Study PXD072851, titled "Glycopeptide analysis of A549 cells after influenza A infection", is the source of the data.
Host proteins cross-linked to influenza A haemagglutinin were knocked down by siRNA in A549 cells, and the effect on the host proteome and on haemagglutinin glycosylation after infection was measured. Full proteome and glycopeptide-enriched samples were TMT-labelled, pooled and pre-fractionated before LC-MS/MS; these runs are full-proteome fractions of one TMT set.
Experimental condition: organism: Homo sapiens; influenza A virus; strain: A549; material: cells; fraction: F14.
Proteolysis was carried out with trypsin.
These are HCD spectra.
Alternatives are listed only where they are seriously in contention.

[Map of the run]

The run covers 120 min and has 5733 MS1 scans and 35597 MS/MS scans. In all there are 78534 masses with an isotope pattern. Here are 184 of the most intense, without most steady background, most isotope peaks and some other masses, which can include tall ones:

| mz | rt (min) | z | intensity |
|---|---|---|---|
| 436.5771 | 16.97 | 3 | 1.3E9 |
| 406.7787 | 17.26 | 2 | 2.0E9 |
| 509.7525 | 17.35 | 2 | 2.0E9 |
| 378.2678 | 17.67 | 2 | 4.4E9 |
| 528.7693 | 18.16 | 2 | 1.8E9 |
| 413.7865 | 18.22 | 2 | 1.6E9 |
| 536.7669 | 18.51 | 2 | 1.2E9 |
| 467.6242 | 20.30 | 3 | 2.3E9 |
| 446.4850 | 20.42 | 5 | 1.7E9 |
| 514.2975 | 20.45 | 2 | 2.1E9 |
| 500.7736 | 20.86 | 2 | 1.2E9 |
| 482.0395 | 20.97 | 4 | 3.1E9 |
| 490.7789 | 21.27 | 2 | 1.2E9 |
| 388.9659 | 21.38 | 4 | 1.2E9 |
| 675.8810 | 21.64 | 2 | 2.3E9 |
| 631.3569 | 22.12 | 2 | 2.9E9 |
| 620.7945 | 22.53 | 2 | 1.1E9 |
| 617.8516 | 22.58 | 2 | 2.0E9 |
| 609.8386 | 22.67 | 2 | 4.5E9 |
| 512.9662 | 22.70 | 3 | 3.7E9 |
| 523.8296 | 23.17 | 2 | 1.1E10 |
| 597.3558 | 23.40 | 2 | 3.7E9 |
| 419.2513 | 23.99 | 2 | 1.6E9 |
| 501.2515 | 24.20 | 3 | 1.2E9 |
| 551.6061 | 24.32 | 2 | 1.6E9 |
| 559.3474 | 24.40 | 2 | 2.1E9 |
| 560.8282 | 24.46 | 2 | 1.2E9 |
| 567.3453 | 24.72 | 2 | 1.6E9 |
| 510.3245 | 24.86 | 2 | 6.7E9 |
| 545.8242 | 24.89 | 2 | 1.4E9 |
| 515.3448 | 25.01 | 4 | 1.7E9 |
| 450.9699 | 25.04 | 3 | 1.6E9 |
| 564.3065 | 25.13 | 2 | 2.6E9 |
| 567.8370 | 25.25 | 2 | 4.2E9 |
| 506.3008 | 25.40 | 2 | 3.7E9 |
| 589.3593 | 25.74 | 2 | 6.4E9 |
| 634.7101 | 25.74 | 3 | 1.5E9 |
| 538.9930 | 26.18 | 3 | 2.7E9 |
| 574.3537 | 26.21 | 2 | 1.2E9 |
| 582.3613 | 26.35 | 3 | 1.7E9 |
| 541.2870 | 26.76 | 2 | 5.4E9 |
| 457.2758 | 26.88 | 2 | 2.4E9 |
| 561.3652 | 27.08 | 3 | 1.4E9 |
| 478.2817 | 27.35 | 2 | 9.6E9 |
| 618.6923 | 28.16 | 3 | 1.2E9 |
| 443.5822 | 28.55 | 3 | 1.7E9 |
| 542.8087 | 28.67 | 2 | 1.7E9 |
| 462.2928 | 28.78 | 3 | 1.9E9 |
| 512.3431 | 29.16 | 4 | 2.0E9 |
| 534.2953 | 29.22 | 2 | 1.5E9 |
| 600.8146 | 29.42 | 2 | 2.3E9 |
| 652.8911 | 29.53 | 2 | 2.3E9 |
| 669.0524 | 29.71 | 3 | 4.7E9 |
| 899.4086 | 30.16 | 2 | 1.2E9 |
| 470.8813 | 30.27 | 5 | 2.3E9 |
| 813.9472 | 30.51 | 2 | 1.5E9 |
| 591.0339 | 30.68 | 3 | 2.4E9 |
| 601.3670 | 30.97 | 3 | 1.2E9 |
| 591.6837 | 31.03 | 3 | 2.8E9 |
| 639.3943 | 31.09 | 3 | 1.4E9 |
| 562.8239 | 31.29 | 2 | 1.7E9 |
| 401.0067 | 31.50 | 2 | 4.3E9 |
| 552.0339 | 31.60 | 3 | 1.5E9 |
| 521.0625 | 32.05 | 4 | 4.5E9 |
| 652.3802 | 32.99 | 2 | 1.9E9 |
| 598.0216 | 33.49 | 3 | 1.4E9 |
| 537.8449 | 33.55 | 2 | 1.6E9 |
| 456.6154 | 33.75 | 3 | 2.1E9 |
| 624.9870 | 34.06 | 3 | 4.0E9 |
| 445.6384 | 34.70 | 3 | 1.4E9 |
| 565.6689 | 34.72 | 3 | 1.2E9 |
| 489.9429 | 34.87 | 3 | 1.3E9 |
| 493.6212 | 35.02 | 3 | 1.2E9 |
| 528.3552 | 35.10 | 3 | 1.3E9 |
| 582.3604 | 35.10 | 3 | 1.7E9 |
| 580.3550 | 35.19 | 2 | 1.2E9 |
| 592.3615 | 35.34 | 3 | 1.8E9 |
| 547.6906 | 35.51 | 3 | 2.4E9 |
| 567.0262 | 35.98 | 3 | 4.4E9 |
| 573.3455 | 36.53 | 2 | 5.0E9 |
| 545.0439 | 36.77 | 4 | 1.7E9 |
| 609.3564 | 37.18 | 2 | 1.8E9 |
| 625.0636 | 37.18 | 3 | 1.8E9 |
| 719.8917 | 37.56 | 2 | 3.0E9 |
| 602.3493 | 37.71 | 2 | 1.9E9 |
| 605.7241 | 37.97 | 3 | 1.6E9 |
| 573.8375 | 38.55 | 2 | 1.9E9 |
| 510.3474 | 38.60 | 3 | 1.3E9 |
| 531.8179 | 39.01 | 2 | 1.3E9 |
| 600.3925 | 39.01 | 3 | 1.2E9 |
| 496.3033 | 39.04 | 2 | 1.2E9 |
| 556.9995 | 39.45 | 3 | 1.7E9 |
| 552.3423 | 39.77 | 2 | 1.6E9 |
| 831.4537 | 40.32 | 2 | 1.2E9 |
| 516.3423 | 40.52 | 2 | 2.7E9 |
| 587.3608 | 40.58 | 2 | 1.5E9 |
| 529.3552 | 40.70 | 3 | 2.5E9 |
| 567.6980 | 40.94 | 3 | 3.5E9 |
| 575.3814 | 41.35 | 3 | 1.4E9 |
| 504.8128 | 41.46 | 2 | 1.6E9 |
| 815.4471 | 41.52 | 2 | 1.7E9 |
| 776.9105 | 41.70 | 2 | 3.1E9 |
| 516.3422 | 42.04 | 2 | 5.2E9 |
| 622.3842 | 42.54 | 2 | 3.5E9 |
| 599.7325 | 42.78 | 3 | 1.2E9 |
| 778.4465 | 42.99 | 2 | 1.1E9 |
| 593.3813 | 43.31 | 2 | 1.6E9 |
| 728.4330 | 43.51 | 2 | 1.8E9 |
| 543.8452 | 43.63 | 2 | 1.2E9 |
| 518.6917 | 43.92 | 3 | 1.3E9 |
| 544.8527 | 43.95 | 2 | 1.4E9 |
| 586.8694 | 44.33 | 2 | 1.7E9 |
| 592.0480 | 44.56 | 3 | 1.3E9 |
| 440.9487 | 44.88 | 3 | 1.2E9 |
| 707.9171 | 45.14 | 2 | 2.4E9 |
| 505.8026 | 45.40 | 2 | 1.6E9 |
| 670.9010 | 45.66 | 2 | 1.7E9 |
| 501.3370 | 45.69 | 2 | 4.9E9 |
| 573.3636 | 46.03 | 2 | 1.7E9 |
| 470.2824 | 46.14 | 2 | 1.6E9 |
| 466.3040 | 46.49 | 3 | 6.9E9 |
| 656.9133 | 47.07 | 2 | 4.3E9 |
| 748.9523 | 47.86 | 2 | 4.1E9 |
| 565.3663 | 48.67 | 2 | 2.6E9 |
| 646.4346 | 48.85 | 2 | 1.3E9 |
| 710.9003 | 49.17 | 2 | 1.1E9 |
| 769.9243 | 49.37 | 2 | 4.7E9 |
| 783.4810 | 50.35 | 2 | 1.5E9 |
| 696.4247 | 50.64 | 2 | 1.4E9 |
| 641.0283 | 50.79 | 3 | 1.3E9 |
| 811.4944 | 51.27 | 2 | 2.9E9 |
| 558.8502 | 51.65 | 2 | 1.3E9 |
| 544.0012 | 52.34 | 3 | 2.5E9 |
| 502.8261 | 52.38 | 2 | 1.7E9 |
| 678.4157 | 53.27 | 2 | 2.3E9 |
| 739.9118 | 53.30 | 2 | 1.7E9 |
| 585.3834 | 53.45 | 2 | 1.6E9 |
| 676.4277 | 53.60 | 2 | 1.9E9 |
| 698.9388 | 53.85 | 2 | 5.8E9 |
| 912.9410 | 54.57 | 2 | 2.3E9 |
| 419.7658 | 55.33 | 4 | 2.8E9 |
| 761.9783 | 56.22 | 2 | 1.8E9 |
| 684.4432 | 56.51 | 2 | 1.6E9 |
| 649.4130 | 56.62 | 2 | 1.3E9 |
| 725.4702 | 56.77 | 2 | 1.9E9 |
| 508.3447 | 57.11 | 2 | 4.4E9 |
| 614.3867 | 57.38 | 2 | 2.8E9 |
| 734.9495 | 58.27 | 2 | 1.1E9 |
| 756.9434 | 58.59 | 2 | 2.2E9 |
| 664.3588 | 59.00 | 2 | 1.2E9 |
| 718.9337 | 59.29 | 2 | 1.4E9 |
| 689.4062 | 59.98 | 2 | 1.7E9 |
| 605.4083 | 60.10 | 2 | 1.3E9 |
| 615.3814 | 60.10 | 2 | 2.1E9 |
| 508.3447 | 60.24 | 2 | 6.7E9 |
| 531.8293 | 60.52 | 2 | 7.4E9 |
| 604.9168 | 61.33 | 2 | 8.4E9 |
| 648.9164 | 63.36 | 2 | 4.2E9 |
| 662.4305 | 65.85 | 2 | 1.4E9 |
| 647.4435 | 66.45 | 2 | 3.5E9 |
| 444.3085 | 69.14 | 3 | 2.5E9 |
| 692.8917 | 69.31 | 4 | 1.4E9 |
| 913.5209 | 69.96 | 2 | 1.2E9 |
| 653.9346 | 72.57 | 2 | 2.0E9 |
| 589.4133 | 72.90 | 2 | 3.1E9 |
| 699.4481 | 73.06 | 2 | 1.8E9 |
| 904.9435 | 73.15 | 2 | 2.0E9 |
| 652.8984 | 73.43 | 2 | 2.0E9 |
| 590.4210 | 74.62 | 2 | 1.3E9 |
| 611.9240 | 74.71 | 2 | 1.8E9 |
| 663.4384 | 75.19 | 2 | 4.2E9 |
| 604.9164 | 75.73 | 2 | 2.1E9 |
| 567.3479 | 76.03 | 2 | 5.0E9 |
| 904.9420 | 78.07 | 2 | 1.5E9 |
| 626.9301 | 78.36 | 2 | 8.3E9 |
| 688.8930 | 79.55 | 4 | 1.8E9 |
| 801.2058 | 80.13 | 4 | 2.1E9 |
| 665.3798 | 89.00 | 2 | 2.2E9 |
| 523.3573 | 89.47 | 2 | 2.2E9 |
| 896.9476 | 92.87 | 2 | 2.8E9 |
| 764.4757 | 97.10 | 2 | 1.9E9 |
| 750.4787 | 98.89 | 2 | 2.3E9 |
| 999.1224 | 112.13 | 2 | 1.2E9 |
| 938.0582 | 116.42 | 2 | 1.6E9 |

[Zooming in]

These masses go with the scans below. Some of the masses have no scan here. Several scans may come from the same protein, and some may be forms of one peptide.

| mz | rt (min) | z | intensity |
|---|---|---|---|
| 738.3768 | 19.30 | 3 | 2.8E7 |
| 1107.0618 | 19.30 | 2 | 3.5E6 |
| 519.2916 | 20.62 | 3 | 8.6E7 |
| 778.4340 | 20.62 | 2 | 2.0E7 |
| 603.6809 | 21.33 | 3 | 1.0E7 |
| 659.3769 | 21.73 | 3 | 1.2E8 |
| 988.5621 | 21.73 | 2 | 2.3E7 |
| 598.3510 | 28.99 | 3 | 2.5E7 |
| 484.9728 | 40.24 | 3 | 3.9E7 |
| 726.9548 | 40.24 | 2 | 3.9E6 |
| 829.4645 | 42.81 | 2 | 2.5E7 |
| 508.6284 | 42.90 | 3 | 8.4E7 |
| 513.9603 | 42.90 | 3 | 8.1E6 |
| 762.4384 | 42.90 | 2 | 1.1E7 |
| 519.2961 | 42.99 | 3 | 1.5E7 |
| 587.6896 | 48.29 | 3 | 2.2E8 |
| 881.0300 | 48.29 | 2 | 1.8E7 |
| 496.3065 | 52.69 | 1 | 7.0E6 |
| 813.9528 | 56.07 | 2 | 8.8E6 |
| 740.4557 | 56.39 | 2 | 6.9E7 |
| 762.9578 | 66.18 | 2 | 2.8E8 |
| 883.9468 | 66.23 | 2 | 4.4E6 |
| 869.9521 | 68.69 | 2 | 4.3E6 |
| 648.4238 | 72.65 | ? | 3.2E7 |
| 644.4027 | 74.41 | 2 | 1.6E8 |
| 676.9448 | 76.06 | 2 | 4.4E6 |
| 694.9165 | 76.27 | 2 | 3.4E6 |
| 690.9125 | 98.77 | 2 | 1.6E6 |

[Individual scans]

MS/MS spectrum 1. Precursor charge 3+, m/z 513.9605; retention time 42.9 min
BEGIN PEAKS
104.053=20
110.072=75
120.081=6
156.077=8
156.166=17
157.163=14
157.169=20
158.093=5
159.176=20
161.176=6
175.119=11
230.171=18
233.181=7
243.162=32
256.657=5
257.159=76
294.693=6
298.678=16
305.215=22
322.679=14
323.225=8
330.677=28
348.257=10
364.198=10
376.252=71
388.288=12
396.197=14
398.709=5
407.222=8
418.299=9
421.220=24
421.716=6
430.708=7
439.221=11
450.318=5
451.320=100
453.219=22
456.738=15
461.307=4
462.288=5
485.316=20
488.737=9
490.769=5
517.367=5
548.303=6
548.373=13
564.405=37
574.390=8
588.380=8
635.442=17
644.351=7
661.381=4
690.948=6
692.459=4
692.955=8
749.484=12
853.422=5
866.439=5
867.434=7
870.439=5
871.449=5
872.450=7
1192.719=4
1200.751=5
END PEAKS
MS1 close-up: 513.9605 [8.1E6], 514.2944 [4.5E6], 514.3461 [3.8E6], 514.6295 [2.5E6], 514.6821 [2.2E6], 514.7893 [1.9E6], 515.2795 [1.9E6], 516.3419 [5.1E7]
Assigned peaks: 104.05 (Imm-M), 110.07 (Imm-H), 257.16 (b2++), 305.22 (whole tag), 322.68 (b3++), 348.26 (a1+), 376.25 (b1+), 396.20 (b4++), 451.32 (y1+), 453.22 (b5++), 485.32 (a2+), 488.74 (b6++), 564.41 (y2+), 635.44 (y3+), 644.35 (b3+), 749.48 (y4+)
Likeliest peptide: (tmtpro)-AHMM(ox)NAIK(tmtpro) - 95%

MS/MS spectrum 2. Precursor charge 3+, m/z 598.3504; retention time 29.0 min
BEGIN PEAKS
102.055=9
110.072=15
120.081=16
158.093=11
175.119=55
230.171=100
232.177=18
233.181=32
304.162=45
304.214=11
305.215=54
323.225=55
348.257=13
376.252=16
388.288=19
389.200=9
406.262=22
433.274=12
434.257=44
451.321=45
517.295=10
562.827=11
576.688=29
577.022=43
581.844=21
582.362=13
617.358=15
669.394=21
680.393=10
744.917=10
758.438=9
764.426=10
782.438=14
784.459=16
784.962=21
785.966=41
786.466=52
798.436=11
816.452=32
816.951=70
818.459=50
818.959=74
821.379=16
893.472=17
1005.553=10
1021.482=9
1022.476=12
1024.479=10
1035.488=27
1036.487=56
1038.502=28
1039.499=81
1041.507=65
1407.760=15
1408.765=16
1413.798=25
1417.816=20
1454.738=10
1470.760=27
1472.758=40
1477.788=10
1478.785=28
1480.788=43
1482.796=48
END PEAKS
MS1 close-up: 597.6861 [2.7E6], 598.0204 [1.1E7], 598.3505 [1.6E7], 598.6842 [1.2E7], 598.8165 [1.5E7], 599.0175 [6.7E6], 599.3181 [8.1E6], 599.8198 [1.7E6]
Assigned peaks: 102.06 (Imm-E), 305.22 (whole tag), 406.26 (a1+), 434.26 (b1+), 451.32 (y1+), 562.83 (b4++), 582.36 (y2+), 669.39 (y3+), 680.39 (y6++), 798.44 (y4+)
Likeliest peptide: (tmtpro)-EK(tmtpro)EESMK(tmtpro) - 90%

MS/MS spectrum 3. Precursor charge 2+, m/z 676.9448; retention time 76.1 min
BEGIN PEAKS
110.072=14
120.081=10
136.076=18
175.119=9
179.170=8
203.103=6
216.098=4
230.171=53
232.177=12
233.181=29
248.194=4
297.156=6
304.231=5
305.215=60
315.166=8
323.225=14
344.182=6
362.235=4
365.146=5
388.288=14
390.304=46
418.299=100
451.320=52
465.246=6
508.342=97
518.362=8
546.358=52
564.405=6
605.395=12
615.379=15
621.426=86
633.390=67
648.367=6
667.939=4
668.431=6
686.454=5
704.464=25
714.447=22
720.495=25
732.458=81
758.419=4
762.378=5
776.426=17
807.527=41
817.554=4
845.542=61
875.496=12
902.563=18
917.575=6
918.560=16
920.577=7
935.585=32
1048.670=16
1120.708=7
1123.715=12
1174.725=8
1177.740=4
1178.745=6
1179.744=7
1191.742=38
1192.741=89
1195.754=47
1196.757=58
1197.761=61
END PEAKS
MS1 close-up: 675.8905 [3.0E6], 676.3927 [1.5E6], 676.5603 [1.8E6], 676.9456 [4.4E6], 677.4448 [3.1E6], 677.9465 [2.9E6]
Assigned peaks: 216.10 (int QS), 297.16 (int QSV-H2O), 305.22 (whole tag), 315.17 (int QSV), 390.30 (a1+), 418.30 (b1+), 451.32 (y1+), 508.34 (y2+), 518.36 (a2+), 546.36 (b2+), 605.40 (a3+), 615.38 (b3-H2O+), 621.43 (y3+), 633.39 (b3+), 667.94 (precursor-H2O++), 668.43 (precursor-NH3++), 704.46 (a4+), 714.45 (b4-H2O+), 720.50 (y4+), 732.46 (b4+), 807.53 (y5+), 845.54 (b5+), 902.56 (b6+), 917.58 (y6-H2O+), 918.56 (y6-NH3+), 935.59 (y6+)
Likeliest peptide: (tmtpro)-LQSVLGK(tmtpro) - 99%

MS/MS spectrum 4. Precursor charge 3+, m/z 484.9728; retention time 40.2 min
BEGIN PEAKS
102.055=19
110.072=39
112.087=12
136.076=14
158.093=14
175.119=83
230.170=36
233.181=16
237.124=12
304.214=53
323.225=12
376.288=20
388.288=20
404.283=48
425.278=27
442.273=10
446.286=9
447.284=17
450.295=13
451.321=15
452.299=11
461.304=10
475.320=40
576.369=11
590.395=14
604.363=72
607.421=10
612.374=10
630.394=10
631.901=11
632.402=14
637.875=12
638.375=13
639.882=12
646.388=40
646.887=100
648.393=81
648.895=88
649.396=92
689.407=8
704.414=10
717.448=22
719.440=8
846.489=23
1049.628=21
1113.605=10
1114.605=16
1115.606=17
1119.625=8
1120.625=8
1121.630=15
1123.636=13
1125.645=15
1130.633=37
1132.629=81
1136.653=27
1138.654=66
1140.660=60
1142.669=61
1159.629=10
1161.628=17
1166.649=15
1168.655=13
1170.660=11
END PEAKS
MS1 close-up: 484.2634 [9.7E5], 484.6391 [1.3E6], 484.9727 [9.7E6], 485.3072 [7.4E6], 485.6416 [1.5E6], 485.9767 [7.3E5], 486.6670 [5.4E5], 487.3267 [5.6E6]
Assigned peaks: 102.06 (Imm-E), 112.09 (Imm-R-NH3), 158.09 (y1-NH3+), 175.12 (y1+), 304.21 (y2++), 376.29 (a1+), 404.28 (b1+), 425.28 (y4++), 475.32 (b2+), 576.37 (a3+), 590.40 (y2-NH3+), 604.36 (b3+), 607.42 (y2+), 717.45 (b4+), 719.44 (y3-NH3+), 846.49 (b5+), 1049.63 (y6+)
Likeliest peptide: (tmtpro)-VAELEK(tmtpro)R - 99%

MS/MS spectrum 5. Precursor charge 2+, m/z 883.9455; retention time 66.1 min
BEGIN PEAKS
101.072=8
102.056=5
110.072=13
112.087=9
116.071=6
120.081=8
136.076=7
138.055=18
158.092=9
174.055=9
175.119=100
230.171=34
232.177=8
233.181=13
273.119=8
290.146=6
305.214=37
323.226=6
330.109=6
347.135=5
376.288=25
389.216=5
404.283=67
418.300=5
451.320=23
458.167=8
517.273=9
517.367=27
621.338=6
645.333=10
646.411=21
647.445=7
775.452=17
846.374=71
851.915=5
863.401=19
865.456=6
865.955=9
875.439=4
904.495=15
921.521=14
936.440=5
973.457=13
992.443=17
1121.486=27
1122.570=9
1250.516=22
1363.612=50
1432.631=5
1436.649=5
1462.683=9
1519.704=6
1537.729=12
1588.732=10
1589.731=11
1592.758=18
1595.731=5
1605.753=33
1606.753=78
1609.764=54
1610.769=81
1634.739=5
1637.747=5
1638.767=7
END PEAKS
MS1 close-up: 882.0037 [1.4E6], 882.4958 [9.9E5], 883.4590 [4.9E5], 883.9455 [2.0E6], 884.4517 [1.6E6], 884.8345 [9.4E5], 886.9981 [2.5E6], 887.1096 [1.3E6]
Assigned peaks: 101.07 (Imm-Q), 102.06 (Imm-E), 112.09 (Imm-R-NH3), 158.09 (y1-NH3+), 175.12 (y1+), 273.12 (y2-NH3+), 290.15 (y2+), 305.21 (whole tag), 347.14 (int W(diox)Q), 376.29 (a1+), 389.22 (y3+), 404.28 (b1+), 517.27 (y4+), 517.37 (b2+), 645.33 (y5+), 646.41 (b3+), 775.45 (b4+), 846.37 (y6-NH3+), 863.40 (y6+), 875.44 (precursor-NH3++), 904.50 (b5+), 992.44 (y7+), 1121.49 (y8+), 1122.57 (b6+), 1363.61 (y10+)
Likeliest peptide: (tmtpro)-VIEEEW(diox)QQVDR - 90%

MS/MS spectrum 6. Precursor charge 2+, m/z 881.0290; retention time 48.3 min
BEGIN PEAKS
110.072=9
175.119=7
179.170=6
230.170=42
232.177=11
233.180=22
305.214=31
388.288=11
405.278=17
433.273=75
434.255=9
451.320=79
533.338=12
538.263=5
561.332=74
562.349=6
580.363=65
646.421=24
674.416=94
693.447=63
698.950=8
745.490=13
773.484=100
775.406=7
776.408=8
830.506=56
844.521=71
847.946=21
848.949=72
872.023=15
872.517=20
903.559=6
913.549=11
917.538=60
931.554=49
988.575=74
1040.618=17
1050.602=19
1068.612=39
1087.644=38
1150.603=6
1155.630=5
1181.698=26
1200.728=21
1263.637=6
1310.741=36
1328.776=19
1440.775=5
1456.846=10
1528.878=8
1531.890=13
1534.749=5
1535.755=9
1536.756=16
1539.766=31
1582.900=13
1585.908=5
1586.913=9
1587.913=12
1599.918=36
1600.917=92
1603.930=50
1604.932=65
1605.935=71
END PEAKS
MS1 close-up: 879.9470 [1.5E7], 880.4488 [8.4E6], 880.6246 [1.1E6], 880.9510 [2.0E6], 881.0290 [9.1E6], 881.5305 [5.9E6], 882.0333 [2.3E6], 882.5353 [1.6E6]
Assigned peaks: 110.07 (Imm-H), 305.21 (whole tag), 405.28 (a1+), 433.27 (b1+), 451.32 (y1+), 533.34 (a2+), 561.33 (b2+), 562.35 (y2-H2O+), 580.36 (y2+), 646.42 (a3+), 674.42 (b3+), 693.45 (y3+), 745.49 (a4+), 773.48 (b4+), 830.51 (y4+), 844.52 (b5+), 872.02 (precursor-H2O++), 872.52 (precursor-NH3++), 903.56 (a6+), 913.55 (b6-H2O+), 917.54 (y5+), 931.55 (b6+), 988.58 (y6+), 1040.62 (a7+), 1050.60 (b7-H2O+), 1068.61 (b7+), 1087.64 (y7+), 1181.70 (b8+), 1200.73 (y8+), 1310.74 (b9+), 1328.78 (y9+)
Likeliest peptide: (tmtpro)-QQLVASHLEK(tmtpro) - 99%

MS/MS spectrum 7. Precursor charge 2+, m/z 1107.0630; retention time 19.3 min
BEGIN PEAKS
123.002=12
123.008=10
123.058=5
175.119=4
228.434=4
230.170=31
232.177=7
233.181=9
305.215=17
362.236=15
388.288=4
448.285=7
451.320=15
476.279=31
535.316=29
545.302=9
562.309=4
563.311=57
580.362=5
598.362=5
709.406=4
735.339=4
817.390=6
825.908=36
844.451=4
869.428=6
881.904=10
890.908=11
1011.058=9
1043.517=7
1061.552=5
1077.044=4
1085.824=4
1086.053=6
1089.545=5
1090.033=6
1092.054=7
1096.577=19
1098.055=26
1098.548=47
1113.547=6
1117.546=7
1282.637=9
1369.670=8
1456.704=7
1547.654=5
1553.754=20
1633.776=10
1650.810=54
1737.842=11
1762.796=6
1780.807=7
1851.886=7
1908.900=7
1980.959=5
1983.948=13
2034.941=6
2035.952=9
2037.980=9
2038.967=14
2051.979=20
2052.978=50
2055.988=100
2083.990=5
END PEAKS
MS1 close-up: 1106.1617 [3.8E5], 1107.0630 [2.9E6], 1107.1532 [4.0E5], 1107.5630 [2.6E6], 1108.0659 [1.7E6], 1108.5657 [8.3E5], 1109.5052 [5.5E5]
Assigned peaks: 305.22 (whole tag), 362.24 (b1+), 448.29 (a2+), 451.32 (y1+), 476.28 (b2+), 535.32 (a3+), 545.30 (b3-H2O+), 563.31 (b3+), 580.36 (y2+), 709.41 (y3+), 817.39 (b13++), 825.91 (y12++), 844.45 (b6+), 869.43 (y13++), 881.90 (b14++), 1089.55 (a9+), 1096.58 (y6+), 1098.06 (precursor-H2O++), 1098.55 (precursor-NH3++), 1117.55 (b9+), 1282.64 (y8+), 1369.67 (y9+), 1456.70 (y10+), 1553.75 (y11+), 1650.81 (y12+), 1737.84 (y13+), 1762.80 (b14+), 1851.89 (y14+)
Likeliest peptide: (tmtpro)-GNSPPSSGEAC(cam)REEK(tmtpro) - 99%

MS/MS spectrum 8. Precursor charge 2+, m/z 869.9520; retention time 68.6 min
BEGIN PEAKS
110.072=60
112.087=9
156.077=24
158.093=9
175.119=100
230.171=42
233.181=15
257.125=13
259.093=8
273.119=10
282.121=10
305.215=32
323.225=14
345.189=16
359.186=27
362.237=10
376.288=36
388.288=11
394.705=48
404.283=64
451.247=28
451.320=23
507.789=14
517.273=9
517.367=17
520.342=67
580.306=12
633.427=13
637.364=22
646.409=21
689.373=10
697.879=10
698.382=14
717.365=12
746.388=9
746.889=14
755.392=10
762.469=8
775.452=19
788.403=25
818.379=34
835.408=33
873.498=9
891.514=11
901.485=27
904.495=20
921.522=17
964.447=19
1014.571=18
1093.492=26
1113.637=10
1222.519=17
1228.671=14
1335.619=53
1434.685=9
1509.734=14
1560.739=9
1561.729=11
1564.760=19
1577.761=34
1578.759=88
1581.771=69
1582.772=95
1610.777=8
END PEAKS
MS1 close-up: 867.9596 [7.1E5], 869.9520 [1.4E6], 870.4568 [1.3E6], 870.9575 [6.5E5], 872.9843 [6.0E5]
Relative to scan 5, the neutral mass is about 27.99 Da lighter. The peaks in common include that scan's b1+, b2+, b3+, b4+, b5+, y1+ and y4+. Moved by the same mass: that scan's y6+ to 835.41, y7+ to 964.45, y8+ to 1093.49, y10+ to 1335.62.
Assigned peaks: 112.09 (Imm-R-NH3), 158.09 (y1-NH3+), 175.12 (y1+), 273.12 (y2-NH3+), 305.22 (whole tag), 376.29 (a1+), 404.28 (b1+), 517.27 (y4+), 517.37 (b2+), 646.41 (b3+), 775.45 (b4+), 818.38 (y6-NH3+), 835.41 (y6+), 904.50 (b5+), 964.45 (y7+), 1093.49 (y8+), 1335.62 (y10+)
Likeliest peptide: (tmtpro)-VIEEEW(kyn)QQVDR - 90%

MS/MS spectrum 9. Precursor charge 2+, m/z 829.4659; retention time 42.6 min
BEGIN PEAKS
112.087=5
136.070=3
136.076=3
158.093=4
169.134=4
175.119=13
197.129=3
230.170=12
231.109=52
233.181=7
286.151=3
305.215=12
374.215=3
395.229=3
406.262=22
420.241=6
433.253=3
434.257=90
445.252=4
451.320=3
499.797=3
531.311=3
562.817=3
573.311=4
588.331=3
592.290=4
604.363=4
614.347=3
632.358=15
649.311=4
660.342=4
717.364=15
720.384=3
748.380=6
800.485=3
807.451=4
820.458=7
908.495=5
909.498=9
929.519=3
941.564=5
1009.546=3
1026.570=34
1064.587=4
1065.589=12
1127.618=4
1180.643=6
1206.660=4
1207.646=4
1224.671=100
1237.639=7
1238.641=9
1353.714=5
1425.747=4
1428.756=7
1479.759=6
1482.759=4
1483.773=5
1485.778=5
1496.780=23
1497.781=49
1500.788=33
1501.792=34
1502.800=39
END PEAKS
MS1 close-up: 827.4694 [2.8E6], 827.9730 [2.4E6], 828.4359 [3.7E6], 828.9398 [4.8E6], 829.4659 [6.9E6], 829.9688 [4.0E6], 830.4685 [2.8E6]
Assigned peaks: 112.09 (Imm-R-NH3), 158.09 (y1-NH3+), 169.13 (int PV-CO), 175.12 (y1+), 197.13 (int PV), 286.15 (y3-NH3+), 305.22 (whole tag), 374.22 (y4+), 395.23 (int PTPV), 406.26 (a1+), 434.26 (b1+), 445.25 (y5+), 531.31 (b2+), 573.31 (y7+), 604.36 (a3+), 614.35 (b3-H2O+), 632.36 (b3+), 660.34 (y8+), 717.36 (y9+), 820.46 (precursor-H2O++), 929.52 (y11+), 941.56 (b6+), 1009.55 (y12-NH3+), 1026.57 (y12+), 1127.62 (y13+), 1206.66 (y14-H2O+), 1207.65 (y14-NH3+), 1224.67 (y14+)
Likeliest peptide: (tmtpro)-EPTPVLGSGAAAAGR - 99%
Likely interfering peptide: (tmtpro)-DGDGVPGGGPLSPAR/2 at m/z 828.44, with 592.29 (b3+), 649.31 (b4+), 748.38 (b5+), 908.50 (y10+), 1064.59 (y12+)

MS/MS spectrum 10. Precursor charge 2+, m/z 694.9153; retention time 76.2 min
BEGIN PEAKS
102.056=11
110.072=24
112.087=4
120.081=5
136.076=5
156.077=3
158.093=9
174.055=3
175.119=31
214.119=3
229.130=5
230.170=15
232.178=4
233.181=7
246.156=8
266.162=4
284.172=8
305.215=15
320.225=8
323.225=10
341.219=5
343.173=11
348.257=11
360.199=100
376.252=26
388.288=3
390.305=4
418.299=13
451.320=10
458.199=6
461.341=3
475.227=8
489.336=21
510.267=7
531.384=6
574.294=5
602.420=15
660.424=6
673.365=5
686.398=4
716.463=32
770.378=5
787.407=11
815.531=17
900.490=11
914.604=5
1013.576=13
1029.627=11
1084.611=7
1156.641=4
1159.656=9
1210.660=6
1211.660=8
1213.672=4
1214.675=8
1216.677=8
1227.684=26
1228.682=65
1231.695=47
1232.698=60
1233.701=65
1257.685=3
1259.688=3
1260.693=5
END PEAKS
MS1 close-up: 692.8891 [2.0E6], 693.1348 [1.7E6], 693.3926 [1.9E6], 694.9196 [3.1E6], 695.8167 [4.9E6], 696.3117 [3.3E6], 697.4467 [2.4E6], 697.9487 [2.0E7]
Assigned peaks: 112.09 (Imm-R-NH3), 158.09 (y1-NH3+), 175.12 (y1+), 214.12 (int NV), 229.13 (y2-NH3+), 246.16 (y2+), 305.22 (whole tag), 341.22 (int LLN), 343.17 (y3-NH3+), 348.26 (a1+), 360.20 (y3+), 376.25 (b1+), 458.20 (y4-NH3+), 461.34 (a2+), 475.23 (y4+), 489.34 (b2+), 574.29 (y5+), 602.42 (b3+), 673.37 (y6+), 686.40 (precursor-NH3++), 716.46 (b4+), 770.38 (y7-NH3+), 787.41 (y7+), 815.53 (b5+), 900.49 (y8+), 914.60 (b6+), 1013.58 (y9+), 1029.63 (b7+)
Likeliest peptide: (tmtpro)-ALLNVVDNAR - 99%

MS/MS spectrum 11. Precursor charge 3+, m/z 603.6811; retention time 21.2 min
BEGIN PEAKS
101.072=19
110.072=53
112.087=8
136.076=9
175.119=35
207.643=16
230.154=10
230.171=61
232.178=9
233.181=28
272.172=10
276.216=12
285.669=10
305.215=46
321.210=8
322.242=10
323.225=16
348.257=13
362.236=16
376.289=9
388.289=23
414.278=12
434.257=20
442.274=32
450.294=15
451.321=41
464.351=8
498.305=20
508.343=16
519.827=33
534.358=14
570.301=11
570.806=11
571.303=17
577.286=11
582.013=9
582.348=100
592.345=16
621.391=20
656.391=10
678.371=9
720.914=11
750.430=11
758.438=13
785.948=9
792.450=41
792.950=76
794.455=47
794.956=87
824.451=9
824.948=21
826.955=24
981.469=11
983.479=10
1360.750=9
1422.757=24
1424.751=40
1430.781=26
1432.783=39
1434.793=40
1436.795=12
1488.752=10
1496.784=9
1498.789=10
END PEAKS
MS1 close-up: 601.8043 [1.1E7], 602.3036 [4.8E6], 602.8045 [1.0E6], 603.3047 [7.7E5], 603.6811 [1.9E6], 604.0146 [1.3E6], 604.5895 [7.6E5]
Assigned peaks: 305.22 (whole tag), 434.26 (b1+), 451.32 (y1+), 498.31 (b3++), 534.36 (y2-CH4SO+), 582.35 (precursor-CH4SO+++), 621.39 (y3-CH4SO+), 750.43 (y4-CH4SO+)
Likeliest peptide: (tmtpro)-EK(tmtpro)EESM(ox)K(tmtpro) - 55%; else (tmtpro)-HGPPPPPRSRGPPR - 5%
More than one sequence is compatible with the scan.

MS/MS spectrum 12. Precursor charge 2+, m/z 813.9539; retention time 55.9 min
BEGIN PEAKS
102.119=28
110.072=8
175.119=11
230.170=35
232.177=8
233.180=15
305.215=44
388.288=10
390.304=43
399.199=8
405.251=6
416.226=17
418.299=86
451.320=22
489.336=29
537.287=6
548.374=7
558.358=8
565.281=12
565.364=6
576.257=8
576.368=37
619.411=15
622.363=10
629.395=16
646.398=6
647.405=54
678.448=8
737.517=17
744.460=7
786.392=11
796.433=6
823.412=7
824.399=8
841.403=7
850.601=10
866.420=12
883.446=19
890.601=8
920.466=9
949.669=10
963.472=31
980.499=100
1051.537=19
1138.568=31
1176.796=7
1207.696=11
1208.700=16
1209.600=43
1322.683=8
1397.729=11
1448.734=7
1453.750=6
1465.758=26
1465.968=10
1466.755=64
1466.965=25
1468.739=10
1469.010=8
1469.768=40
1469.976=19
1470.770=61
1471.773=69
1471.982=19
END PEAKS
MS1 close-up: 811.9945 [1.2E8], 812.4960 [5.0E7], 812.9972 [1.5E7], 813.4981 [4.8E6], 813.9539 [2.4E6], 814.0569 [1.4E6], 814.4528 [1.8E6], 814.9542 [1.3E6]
Assigned peaks: 175.12 (y1+), 305.22 (whole tag), 390.30 (a1+), 399.20 (y4-NH3+), 405.25 (int PPPL), 416.23 (y4+), 418.30 (b1+), 489.34 (b2+), 548.37 (a3+), 558.36 (b3-H2O+), 565.28 (int PPPLC(cam)), 576.26 (y5+), 576.37 (b3+), 619.41 (a4+), 629.40 (b4-H2O+), 647.41 (b4+), 744.46 (b5+), 786.39 (y7+), 866.42 (y8-NH3+), 883.45 (y8+), 963.47 (y9-NH3+), 980.50 (y9+), 1051.54 (y10+), 1138.57 (y11+), 1209.60 (y12+)
Likeliest peptide: (tmtpro)-LASAPPPLC(cam)PSGR - 99%

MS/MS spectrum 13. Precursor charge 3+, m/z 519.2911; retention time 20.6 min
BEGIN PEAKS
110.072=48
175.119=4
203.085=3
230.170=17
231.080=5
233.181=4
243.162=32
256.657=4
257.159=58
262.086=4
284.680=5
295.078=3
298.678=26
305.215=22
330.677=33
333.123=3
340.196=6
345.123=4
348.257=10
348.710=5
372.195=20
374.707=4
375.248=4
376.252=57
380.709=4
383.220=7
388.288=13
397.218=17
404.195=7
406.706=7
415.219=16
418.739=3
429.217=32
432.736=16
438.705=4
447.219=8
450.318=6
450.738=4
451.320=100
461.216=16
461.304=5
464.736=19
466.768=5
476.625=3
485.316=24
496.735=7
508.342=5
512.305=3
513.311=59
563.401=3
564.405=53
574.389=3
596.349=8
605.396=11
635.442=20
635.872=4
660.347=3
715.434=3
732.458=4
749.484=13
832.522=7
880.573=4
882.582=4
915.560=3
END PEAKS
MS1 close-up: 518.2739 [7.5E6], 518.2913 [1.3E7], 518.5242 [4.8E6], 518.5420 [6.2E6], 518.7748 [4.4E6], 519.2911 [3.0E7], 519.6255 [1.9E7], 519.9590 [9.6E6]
Relative to scan 1, the neutral mass is about 15.99 Da heavier. Shared peaks include scan 1's b1+, b2++, y1+, y2+, y3+ and y4+. Moved by the same mass, divided by the ion's charge: scan 1's b3+ to 660.35, b3++ to 330.68, b4++ to 404.20, b5++ to 461.22, b6++ to 496.74.
Assigned peaks: 110.07 (Imm-H), 257.16 (b2++), 262.09 (int M(ox)N), 295.08 (int M(ox)M(ox)), 305.22 (whole tag), 330.68 (b3++), 333.12 (int M(ox)NA), 348.26 (a1+), 375.25 (y4++), 376.25 (b1+), 404.20 (b4++), 451.32 (y1+), 461.22 (b5++), 485.32 (a2+), 496.74 (b6++), 513.31 (b2+), 564.41 (y2+), 596.35 (b3-CH4SO+), 635.44 (y3+), 660.35 (b3+), 732.46 (y4-NH3+), 749.48 (y4+), 832.52 (y5-CH4SO+)
Likeliest peptide: (tmtpro)-AHM(ox)M(ox)NAIK(tmtpro) - 99%

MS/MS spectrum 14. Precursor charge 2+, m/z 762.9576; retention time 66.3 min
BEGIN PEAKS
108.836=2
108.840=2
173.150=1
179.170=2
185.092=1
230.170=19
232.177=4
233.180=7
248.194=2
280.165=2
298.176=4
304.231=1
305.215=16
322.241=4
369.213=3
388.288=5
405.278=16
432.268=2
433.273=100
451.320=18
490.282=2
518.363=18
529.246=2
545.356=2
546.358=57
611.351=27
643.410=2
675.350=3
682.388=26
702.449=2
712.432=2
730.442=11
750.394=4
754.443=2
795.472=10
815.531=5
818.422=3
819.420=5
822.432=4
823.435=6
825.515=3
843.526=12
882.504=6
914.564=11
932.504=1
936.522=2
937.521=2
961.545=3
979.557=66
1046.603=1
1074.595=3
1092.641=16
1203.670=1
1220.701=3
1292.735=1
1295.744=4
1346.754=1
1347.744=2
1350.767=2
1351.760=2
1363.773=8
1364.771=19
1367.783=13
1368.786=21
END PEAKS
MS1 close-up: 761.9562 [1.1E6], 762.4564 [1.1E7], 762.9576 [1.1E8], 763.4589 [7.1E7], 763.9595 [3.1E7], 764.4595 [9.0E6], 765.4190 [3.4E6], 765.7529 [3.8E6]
Assigned peaks: 185.09 (int PS), 280.17 (int LPS-H2O), 298.18 (int LPS), 305.22 (whole tag), 369.21 (int PSLA), 405.28 (a1+), 433.27 (b1+), 451.32 (y1+), 490.28 (y6++), 518.36 (a2+), 529.25 (int PSLAC(cam)), 546.36 (b2+), 611.35 (y2+), 643.41 (b3+), 682.39 (y3+), 702.45 (a4+), 712.43 (b4-H2O+), 730.44 (b4+), 754.44 (precursor-NH3++), 795.47 (y4+), 815.53 (a5+), 825.52 (b5-H2O+), 843.53 (b5+), 882.50 (y5+), 914.56 (b6+), 961.55 (y6-H2O+), 979.56 (y6+), 1046.60 (a7+), 1074.60 (b7+), 1092.64 (y7+)
Likeliest peptide: (tmtpro)-QLPSLAC(cam)K(tmtpro) - 99%

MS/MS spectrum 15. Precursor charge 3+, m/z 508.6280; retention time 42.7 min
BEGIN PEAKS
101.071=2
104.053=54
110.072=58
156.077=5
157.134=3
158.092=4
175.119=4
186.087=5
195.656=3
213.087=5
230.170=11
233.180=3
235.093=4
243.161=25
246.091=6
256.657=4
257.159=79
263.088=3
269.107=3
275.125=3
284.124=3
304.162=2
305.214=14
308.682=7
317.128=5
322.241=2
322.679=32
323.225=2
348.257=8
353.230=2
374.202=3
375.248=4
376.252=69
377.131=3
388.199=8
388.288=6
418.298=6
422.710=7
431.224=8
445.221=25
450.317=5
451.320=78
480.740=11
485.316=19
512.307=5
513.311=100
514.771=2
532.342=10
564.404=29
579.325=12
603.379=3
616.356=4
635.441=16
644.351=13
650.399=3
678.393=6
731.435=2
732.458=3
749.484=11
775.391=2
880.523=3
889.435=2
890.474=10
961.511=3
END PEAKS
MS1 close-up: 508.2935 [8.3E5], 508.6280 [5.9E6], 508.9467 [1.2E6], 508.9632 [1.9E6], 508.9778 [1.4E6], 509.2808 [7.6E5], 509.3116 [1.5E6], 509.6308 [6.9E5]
Relative to scan 1, this peptide measures about 16.00 Da lighter. Shared peaks include scan 1's b1+, b2++, b3+, b3++, y1+, y2+, y3+ and y4+. Moved by the same mass, divided by the ion's charge: scan 1's b4++ to 388.20, b5++ to 445.22, b6++ to 480.74.
Assigned peaks: 104.05 (Imm-M), 110.07 (Imm-H), 158.09 (int NA-CO), 186.09 (int NA), 235.09 (int MM-CO), 246.09 (int MN), 257.16 (b2++), 263.09 (int MM), 269.11 (int HM), 305.21 (whole tag), 317.13 (int MNA), 322.68 (b3++), 348.26 (a1+), 375.25 (y4++), 376.25 (b1+), 377.13 (int MMN), 388.20 (b4++), 445.22 (b5++), 451.32 (y1+), 480.74 (b6++), 485.32 (a2+), 513.31 (b2+), 564.40 (y2+), 616.36 (a3+), 635.44 (y3+), 644.35 (b3+), 732.46 (y4-NH3+), 749.48 (y4+), 775.39 (b4+), 880.52 (y5+), 889.44 (b5+)
Likeliest peptide: (tmtpro)-AHMMNAIK(tmtpro) - 99%

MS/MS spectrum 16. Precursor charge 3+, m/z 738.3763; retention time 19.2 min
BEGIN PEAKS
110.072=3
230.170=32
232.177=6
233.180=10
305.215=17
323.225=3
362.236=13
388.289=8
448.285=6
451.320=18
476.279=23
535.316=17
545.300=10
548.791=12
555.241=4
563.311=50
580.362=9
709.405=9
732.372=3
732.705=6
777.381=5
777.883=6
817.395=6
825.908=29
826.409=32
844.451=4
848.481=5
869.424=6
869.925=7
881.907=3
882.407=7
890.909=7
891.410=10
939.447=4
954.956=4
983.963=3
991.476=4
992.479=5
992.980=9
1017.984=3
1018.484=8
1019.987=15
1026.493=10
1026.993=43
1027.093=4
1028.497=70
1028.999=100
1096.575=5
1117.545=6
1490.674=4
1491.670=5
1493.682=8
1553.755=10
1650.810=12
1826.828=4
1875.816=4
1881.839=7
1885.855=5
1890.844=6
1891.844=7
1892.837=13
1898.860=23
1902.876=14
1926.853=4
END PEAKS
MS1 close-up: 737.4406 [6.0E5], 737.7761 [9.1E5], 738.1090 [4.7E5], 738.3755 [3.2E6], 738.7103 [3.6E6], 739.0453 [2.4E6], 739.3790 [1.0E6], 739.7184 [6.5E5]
The same neutral mass as scan 7, in a different charge state and at about the same time. Shared peaks include scan 7's y1+, y2+, y3+, y6+, y11+, y12+, y12++ and y13++.
Assigned peaks: 305.22 (whole tag), 362.24 (b1+), 448.29 (a2+), 451.32 (y1+), 476.28 (b2+), 535.32 (a3+), 545.30 (b3-H2O+), 548.79 (y6++), 555.24 (int PPSSGE), 563.31 (b3+), 580.36 (y2+), 709.41 (y3+), 732.37 (precursor-H2O+++), 732.71 (precursor-NH3+++), 777.38 (y11++), 777.88 (y11++ isotope), 825.91 (y12++), 826.41 (y12++ isotope), 844.45 (b6+), 848.48 (y4-NH3+), 869.42 (y13++), 869.93 (y13++ isotope), 881.91 (b14++), 1096.58 (y6+), 1117.55 (b9+), 1553.76 (y11+), 1650.81 (y12+)
Likeliest peptide: (tmtpro)-GNSPPSSGEAC(cam)REEK(tmtpro) - 99%

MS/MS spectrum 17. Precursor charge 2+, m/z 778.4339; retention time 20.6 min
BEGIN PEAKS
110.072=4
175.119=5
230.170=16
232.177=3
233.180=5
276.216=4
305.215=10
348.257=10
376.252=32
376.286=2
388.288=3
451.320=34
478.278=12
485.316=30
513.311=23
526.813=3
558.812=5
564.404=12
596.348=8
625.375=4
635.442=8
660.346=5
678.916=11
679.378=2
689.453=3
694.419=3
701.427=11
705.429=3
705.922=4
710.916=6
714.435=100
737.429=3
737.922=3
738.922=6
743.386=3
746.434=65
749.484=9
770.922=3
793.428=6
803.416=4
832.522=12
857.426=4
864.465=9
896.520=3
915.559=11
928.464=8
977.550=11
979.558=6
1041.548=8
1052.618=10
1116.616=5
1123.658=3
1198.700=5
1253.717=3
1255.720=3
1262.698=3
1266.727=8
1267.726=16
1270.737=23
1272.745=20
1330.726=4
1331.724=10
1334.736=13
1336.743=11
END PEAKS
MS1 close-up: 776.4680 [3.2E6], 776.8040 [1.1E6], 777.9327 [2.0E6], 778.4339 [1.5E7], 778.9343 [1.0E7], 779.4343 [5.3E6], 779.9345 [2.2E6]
Same neutral mass as scan 13, at another charge and at about the same time. Recurring here: that scan's b1+, b2+, b3+, y1+, y2+, y3+ and y4+.
Assigned peaks: 110.07 (Imm-H), 305.22 (whole tag), 348.26 (a1+), 376.25 (b1+), 451.32 (y1+), 485.32 (a2+), 513.31 (b2+), 564.40 (y2+), 596.35 (b3-CH4SO+), 635.44 (y3+), 660.35 (b3+), 743.39 (b4-CH4SO+), 746.43 (precursor-CH4SO++), 749.48 (y4+), 832.52 (y5-CH4SO+), 857.43 (b5-CH4SO+), 896.52 (y5+), 928.46 (b6-CH4SO+), 979.56 (y6-CH4SO+), 1041.55 (b7-CH4SO+), 1116.62 (y7-CH4SO+)
Likeliest peptide: (tmtpro)-AHM(ox)M(ox)NAIK(tmtpro) - 99%

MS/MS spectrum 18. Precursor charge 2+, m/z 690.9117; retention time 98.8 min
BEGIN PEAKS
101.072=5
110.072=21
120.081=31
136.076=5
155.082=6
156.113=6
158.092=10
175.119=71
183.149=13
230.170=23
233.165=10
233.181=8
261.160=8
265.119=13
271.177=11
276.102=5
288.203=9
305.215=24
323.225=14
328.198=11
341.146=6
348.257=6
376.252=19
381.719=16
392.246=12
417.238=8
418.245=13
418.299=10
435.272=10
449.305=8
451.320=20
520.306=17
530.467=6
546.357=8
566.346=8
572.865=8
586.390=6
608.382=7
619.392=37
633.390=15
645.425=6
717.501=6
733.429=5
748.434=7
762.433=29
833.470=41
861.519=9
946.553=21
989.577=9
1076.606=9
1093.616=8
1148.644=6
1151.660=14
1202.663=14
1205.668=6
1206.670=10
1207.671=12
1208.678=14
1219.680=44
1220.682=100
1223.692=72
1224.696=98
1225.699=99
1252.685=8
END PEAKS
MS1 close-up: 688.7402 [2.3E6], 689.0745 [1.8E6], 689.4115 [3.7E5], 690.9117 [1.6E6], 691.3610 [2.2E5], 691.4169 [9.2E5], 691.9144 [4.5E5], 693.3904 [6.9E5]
Assigned peaks: 101.07 (Imm-Q), 120.08 (Imm-F), 158.09 (y1-NH3+), 175.12 (y1+), 271.18 (y2-NH3+), 288.20 (y2+), 305.22 (whole tag), 392.25 (b1+), 418.25 (y3-NH3+), 435.27 (y3+), 520.31 (b2+), 619.39 (y5+), 633.39 (b3+), 748.43 (y6+), 762.43 (b4+), 833.47 (b5+), 861.52 (y7+), 946.55 (b6+), 989.58 (y8+), 1093.62 (b7+)
Likeliest peptide: (tmtpro)-SQLEAIFLR - 99%

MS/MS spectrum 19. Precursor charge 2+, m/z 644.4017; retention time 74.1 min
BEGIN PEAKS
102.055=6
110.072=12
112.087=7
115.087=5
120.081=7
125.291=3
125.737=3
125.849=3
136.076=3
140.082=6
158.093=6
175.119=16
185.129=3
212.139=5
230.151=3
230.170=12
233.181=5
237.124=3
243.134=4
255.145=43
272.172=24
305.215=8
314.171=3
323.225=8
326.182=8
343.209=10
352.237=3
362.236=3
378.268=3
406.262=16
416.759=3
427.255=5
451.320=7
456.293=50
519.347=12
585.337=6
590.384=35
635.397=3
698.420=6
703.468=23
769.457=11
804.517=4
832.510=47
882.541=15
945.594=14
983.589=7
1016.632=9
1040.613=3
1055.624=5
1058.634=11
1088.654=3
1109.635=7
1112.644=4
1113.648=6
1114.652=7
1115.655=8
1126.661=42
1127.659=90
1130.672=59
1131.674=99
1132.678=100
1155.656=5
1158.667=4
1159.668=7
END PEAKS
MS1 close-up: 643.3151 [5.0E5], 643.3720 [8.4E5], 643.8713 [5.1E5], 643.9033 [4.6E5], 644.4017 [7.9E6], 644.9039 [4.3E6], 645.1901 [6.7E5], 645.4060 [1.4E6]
Assigned peaks: 102.06 (Imm-E), 112.09 (Imm-R-NH3), 158.09 (y1-NH3+), 175.12 (y1+), 255.15 (y2-NH3+), 272.17 (y2+), 305.22 (whole tag), 314.17 (int AIE), 326.18 (y3-NH3+), 343.21 (y3+), 378.27 (a1+), 406.26 (b1+), 427.26 (int LAIE), 456.29 (y4+), 519.35 (b2+), 585.34 (y5+), 590.38 (b3+), 635.40 (precursor-H2O++), 698.42 (y6+), 703.47 (b4+), 769.46 (y7+), 804.52 (a5+), 832.51 (b5+), 882.54 (y8+), 945.59 (b6+), 1016.63 (b7+)
Likeliest peptide: (tmtpro)-TLAIELAPR - 99%

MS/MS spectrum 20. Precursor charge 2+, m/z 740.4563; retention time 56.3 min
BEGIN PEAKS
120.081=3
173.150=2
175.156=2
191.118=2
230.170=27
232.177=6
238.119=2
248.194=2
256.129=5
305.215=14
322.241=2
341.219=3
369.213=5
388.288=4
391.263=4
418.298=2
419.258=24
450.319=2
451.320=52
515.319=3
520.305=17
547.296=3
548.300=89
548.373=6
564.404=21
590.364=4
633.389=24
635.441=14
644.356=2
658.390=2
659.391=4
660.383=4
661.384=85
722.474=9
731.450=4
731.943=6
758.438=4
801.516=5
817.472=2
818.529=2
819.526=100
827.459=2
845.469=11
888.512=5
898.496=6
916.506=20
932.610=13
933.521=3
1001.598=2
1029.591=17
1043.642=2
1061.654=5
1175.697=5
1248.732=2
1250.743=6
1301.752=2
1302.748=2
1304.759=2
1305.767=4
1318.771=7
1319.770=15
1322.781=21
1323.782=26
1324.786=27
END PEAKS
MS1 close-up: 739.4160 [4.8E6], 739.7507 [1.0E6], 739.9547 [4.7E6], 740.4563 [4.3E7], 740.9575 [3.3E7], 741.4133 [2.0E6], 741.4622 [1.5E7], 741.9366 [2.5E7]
Assigned peaks: 238.12 (int PSA-H2O), 256.13 (int PSA), 305.22 (whole tag), 369.21 (int LPSA), 391.26 (a1+), 419.26 (b1+), 451.32 (y1+), 520.31 (a2+), 548.30 (b2+), 564.40 (y2+), 633.39 (a3+), 635.44 (y3+), 644.36 (b3-NH3+), 661.38 (b3+), 722.47 (y4+), 731.45 (precursor-H2O++), 731.94 (precursor-NH3++), 758.44 (b4+), 801.52 (y5-H2O+), 817.47 (a5+), 819.53 (y5+), 827.46 (b5-H2O+), 845.47 (b5+), 888.51 (a6+), 898.50 (b6-H2O+), 916.51 (b6+), 932.61 (y6+), 1001.60 (a7+), 1029.59 (b7+), 1043.64 (y7-H2O+), 1061.65 (y7+)
Likeliest peptide: (tmtpro)-NELPSAIK(tmtpro) - 99%

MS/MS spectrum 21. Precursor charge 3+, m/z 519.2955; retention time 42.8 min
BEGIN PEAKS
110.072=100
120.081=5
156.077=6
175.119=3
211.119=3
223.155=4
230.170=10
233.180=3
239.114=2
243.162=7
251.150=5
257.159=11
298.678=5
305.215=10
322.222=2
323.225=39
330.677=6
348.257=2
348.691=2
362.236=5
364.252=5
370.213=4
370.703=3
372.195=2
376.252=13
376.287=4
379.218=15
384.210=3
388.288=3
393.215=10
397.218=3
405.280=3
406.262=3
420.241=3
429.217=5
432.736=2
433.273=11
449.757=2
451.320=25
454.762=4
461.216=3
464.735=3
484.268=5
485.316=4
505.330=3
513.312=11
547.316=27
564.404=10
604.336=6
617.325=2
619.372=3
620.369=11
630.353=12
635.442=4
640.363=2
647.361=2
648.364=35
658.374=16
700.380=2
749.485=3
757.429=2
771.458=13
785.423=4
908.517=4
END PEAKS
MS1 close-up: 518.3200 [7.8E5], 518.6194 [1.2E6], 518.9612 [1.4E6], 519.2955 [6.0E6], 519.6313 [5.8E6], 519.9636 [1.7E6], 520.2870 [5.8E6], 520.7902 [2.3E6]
Same neutral mass as scan 17, in a different charge state, but 22 min later. Recurring here: scan 17's b1+, b2+, y1+, y2+, y3+ and y4+.
Assigned peaks: 110.07 (Imm-H), 257.16 (b2++), 305.22 (whole tag), 330.68 (b3++), 348.26 (a1+), 376.25 (b1+), 451.32 (y1+), 461.22 (b5++), 485.32 (a2+), 513.31 (b2+), 564.40 (y2+), 635.44 (y3+), 749.49 (y4+)
Likeliest peptide: (tmtpro)-AHM(ox)M(ox)NAIK(tmtpro) - 90%

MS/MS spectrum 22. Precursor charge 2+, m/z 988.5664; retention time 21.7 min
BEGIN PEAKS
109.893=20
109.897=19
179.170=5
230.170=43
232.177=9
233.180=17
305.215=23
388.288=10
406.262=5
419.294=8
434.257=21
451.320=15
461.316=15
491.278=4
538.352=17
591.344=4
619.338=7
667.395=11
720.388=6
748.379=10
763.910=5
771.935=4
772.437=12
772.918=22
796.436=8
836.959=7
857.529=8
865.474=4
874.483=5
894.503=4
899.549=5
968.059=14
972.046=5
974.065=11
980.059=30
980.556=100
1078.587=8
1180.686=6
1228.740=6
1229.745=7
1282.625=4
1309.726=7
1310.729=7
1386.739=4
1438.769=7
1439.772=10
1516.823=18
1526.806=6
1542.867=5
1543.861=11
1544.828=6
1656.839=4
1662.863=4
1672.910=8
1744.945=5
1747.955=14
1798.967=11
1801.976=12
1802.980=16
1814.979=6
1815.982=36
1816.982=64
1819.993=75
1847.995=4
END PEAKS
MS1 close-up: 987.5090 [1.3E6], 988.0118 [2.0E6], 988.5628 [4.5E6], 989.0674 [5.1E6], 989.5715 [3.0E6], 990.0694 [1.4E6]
Assigned peaks: 305.22 (whole tag), 406.26 (a1+), 434.26 (b1+), 451.32 (y1+), 491.28 (b2+), 538.35 (y2+), 591.34 (a3+), 619.34 (b3+), 667.40 (y3+), 720.39 (a4+), 748.38 (b4+), 771.94 (y8++), 796.44 (y4+), 1180.69 (b5+), 1228.74 (y5+), 1229.75 (y5+ isotope), 1309.73 (b6+), 1310.73 (b6+ isotope), 1438.77 (b7+), 1439.77 (b7+ isotope), 1542.87 (y8+)
Likeliest peptide: (tmtpro)-EGQEK(tmtpro)EESK(tmtpro) - 90%

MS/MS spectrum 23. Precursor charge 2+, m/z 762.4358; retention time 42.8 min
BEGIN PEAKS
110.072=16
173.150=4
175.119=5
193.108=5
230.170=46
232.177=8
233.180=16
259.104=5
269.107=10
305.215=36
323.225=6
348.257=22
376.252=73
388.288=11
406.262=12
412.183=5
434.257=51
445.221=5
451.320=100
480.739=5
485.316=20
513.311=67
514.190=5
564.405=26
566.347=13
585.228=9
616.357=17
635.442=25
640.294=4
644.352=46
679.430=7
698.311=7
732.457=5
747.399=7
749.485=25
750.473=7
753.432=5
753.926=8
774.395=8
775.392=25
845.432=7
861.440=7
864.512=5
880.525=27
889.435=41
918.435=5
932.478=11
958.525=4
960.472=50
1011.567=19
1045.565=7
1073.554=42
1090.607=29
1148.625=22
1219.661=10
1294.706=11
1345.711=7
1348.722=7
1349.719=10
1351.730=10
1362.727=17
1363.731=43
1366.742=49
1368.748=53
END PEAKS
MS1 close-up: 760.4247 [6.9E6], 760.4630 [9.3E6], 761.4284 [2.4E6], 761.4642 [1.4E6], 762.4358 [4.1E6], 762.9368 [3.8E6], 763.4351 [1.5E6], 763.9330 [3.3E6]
The same neutral mass as scan 15, at another charge and at about the same time. The peaks in common include scan 15's b5+, b5++, b6++, y1+, y2+, y3+, y4+ and y5+.
Assigned peaks: 110.07 (Imm-H), 269.11 (int HM), 305.22 (whole tag), 348.26 (a1+), 376.25 (b1+), 445.22 (b5++), 451.32 (y1+), 480.74 (b6++), 485.32 (a2+), 513.31 (b2+), 514.19 (int HMMN), 564.41 (y2+), 616.36 (a3+), 635.44 (y3+), 644.35 (b3+), 732.46 (y4-NH3+), 747.40 (a4+), 749.49 (y4+), 753.43 (precursor-H2O++), 753.93 (precursor-NH3++), 775.39 (b4+), 861.44 (a5+), 880.53 (y5+), 889.44 (b5+), 932.48 (a6+), 960.47 (b6+), 1011.57 (y6+), 1045.57 (a7+), 1073.55 (b7+), 1148.63 (y7+)
Likeliest peptide: (tmtpro)-AHMMNAIK(tmtpro) - 99%

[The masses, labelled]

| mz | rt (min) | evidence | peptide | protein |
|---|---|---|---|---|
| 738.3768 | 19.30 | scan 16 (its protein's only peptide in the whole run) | (tmtpro)-GNSPPSSGEAC(cam)REEK(tmtpro) | NAA10 (rests on one peptide) |
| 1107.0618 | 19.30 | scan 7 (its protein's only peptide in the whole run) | (tmtpro)-GNSPPSSGEAC(cam)REEK(tmtpro) | NAA10 (rests on one peptide) |
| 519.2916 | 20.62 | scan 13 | (tmtpro)-AHM(ox)M(ox)NAIK(tmtpro) | EBNA1BP2 |
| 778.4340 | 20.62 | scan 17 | (tmtpro)-AHM(ox)M(ox)NAIK(tmtpro) | EBNA1BP2 |
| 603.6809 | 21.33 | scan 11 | (tmtpro)-EK(tmtpro)EESM(ox)K(tmtpro) (uncertain) | DHRS4L1 (or a close relative), if the peptide is right |
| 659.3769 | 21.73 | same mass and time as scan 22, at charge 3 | (tmtpro)-EGQEK(tmtpro)EESK(tmtpro) | PSMD7 |
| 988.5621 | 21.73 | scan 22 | (tmtpro)-EGQEK(tmtpro)EESK(tmtpro) | PSMD7 |
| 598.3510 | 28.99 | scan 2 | (tmtpro)-EK(tmtpro)EESMK(tmtpro) | DHRS4L1 (or a close relative) |
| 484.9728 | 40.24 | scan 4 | (tmtpro)-VAELEK(tmtpro)R | DCTN2 |
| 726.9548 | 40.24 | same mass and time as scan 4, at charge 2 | (tmtpro)-VAELEK(tmtpro)R | DCTN2 |
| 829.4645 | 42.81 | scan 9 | (tmtpro)-EPTPVLGSGAAAAGR | TMPO |
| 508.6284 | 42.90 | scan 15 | (tmtpro)-AHMMNAIK(tmtpro) | EBNA1BP2 |
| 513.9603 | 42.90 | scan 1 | (tmtpro)-AHMM(ox)NAIK(tmtpro) | EBNA1BP2 |
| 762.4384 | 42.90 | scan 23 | (tmtpro)-AHMMNAIK(tmtpro) | EBNA1BP2 |
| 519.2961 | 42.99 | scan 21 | (tmtpro)-AHM(ox)M(ox)NAIK(tmtpro) | EBNA1BP2 |
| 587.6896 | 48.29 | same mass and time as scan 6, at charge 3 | (tmtpro)-QQLVASHLEK(tmtpro) | DCTN2 |
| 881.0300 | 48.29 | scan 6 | (tmtpro)-QQLVASHLEK(tmtpro) | DCTN2 |
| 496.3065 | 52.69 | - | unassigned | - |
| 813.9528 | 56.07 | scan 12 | (tmtpro)-LASAPPPLC(cam)PSGR | PLD3 |
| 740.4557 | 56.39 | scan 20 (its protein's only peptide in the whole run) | (tmtpro)-NELPSAIK(tmtpro) | SLC38A1 (rests on one peptide) |
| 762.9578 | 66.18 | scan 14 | (tmtpro)-QLPSLAC(cam)K(tmtpro) | TMPO |
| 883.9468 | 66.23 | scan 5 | (tmtpro)-VIEEEW(diox)QQVDR | TMPO |
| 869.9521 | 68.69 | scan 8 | (tmtpro)-VIEEEW(kyn)QQVDR | TMPO |
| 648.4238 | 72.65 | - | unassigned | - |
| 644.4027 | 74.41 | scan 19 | (tmtpro)-TLAIELAPR | DHRS4L1 (or a close relative) |
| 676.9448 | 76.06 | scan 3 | (tmtpro)-LQSVLGK(tmtpro) | DCTN2 |
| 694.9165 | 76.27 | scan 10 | (tmtpro)-ALLNVVDNAR | PLD3 |
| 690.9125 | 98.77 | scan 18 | (tmtpro)-SQLEAIFLR | PLD3 |

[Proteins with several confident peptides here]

- Scans 2 and 19: 2 peptides of Putative dehydrogenase/reductase SDR family member 4-like 1 (DHRS4L1, P0CG22). These scans cover residues 198-206 and 231-237 of its 281 residues. Each could also come from a close relative. Scan 11 may belong here too.
- Scans 3, 4 and 6: 3 peptides of Dynactin subunit 2 (DCTN2, Q13561). These scans cover residues 147-156, 224-230 and 283-289 of its 401 residues.
- Scans 5, 8, 9 and 14: 3 peptides of Lamina-associated polypeptide 2, isoform alpha (TMPO, P42166). These scans cover residues 72-86 and 501-519 of its 694 residues.
- Scans 10, 12 and 18: 3 peptides of 5'-3' exonuclease PLD3 (PLD3, Q8IV08). These scans cover residues 292-304, 310-319 and 458-466 of its 490 residues.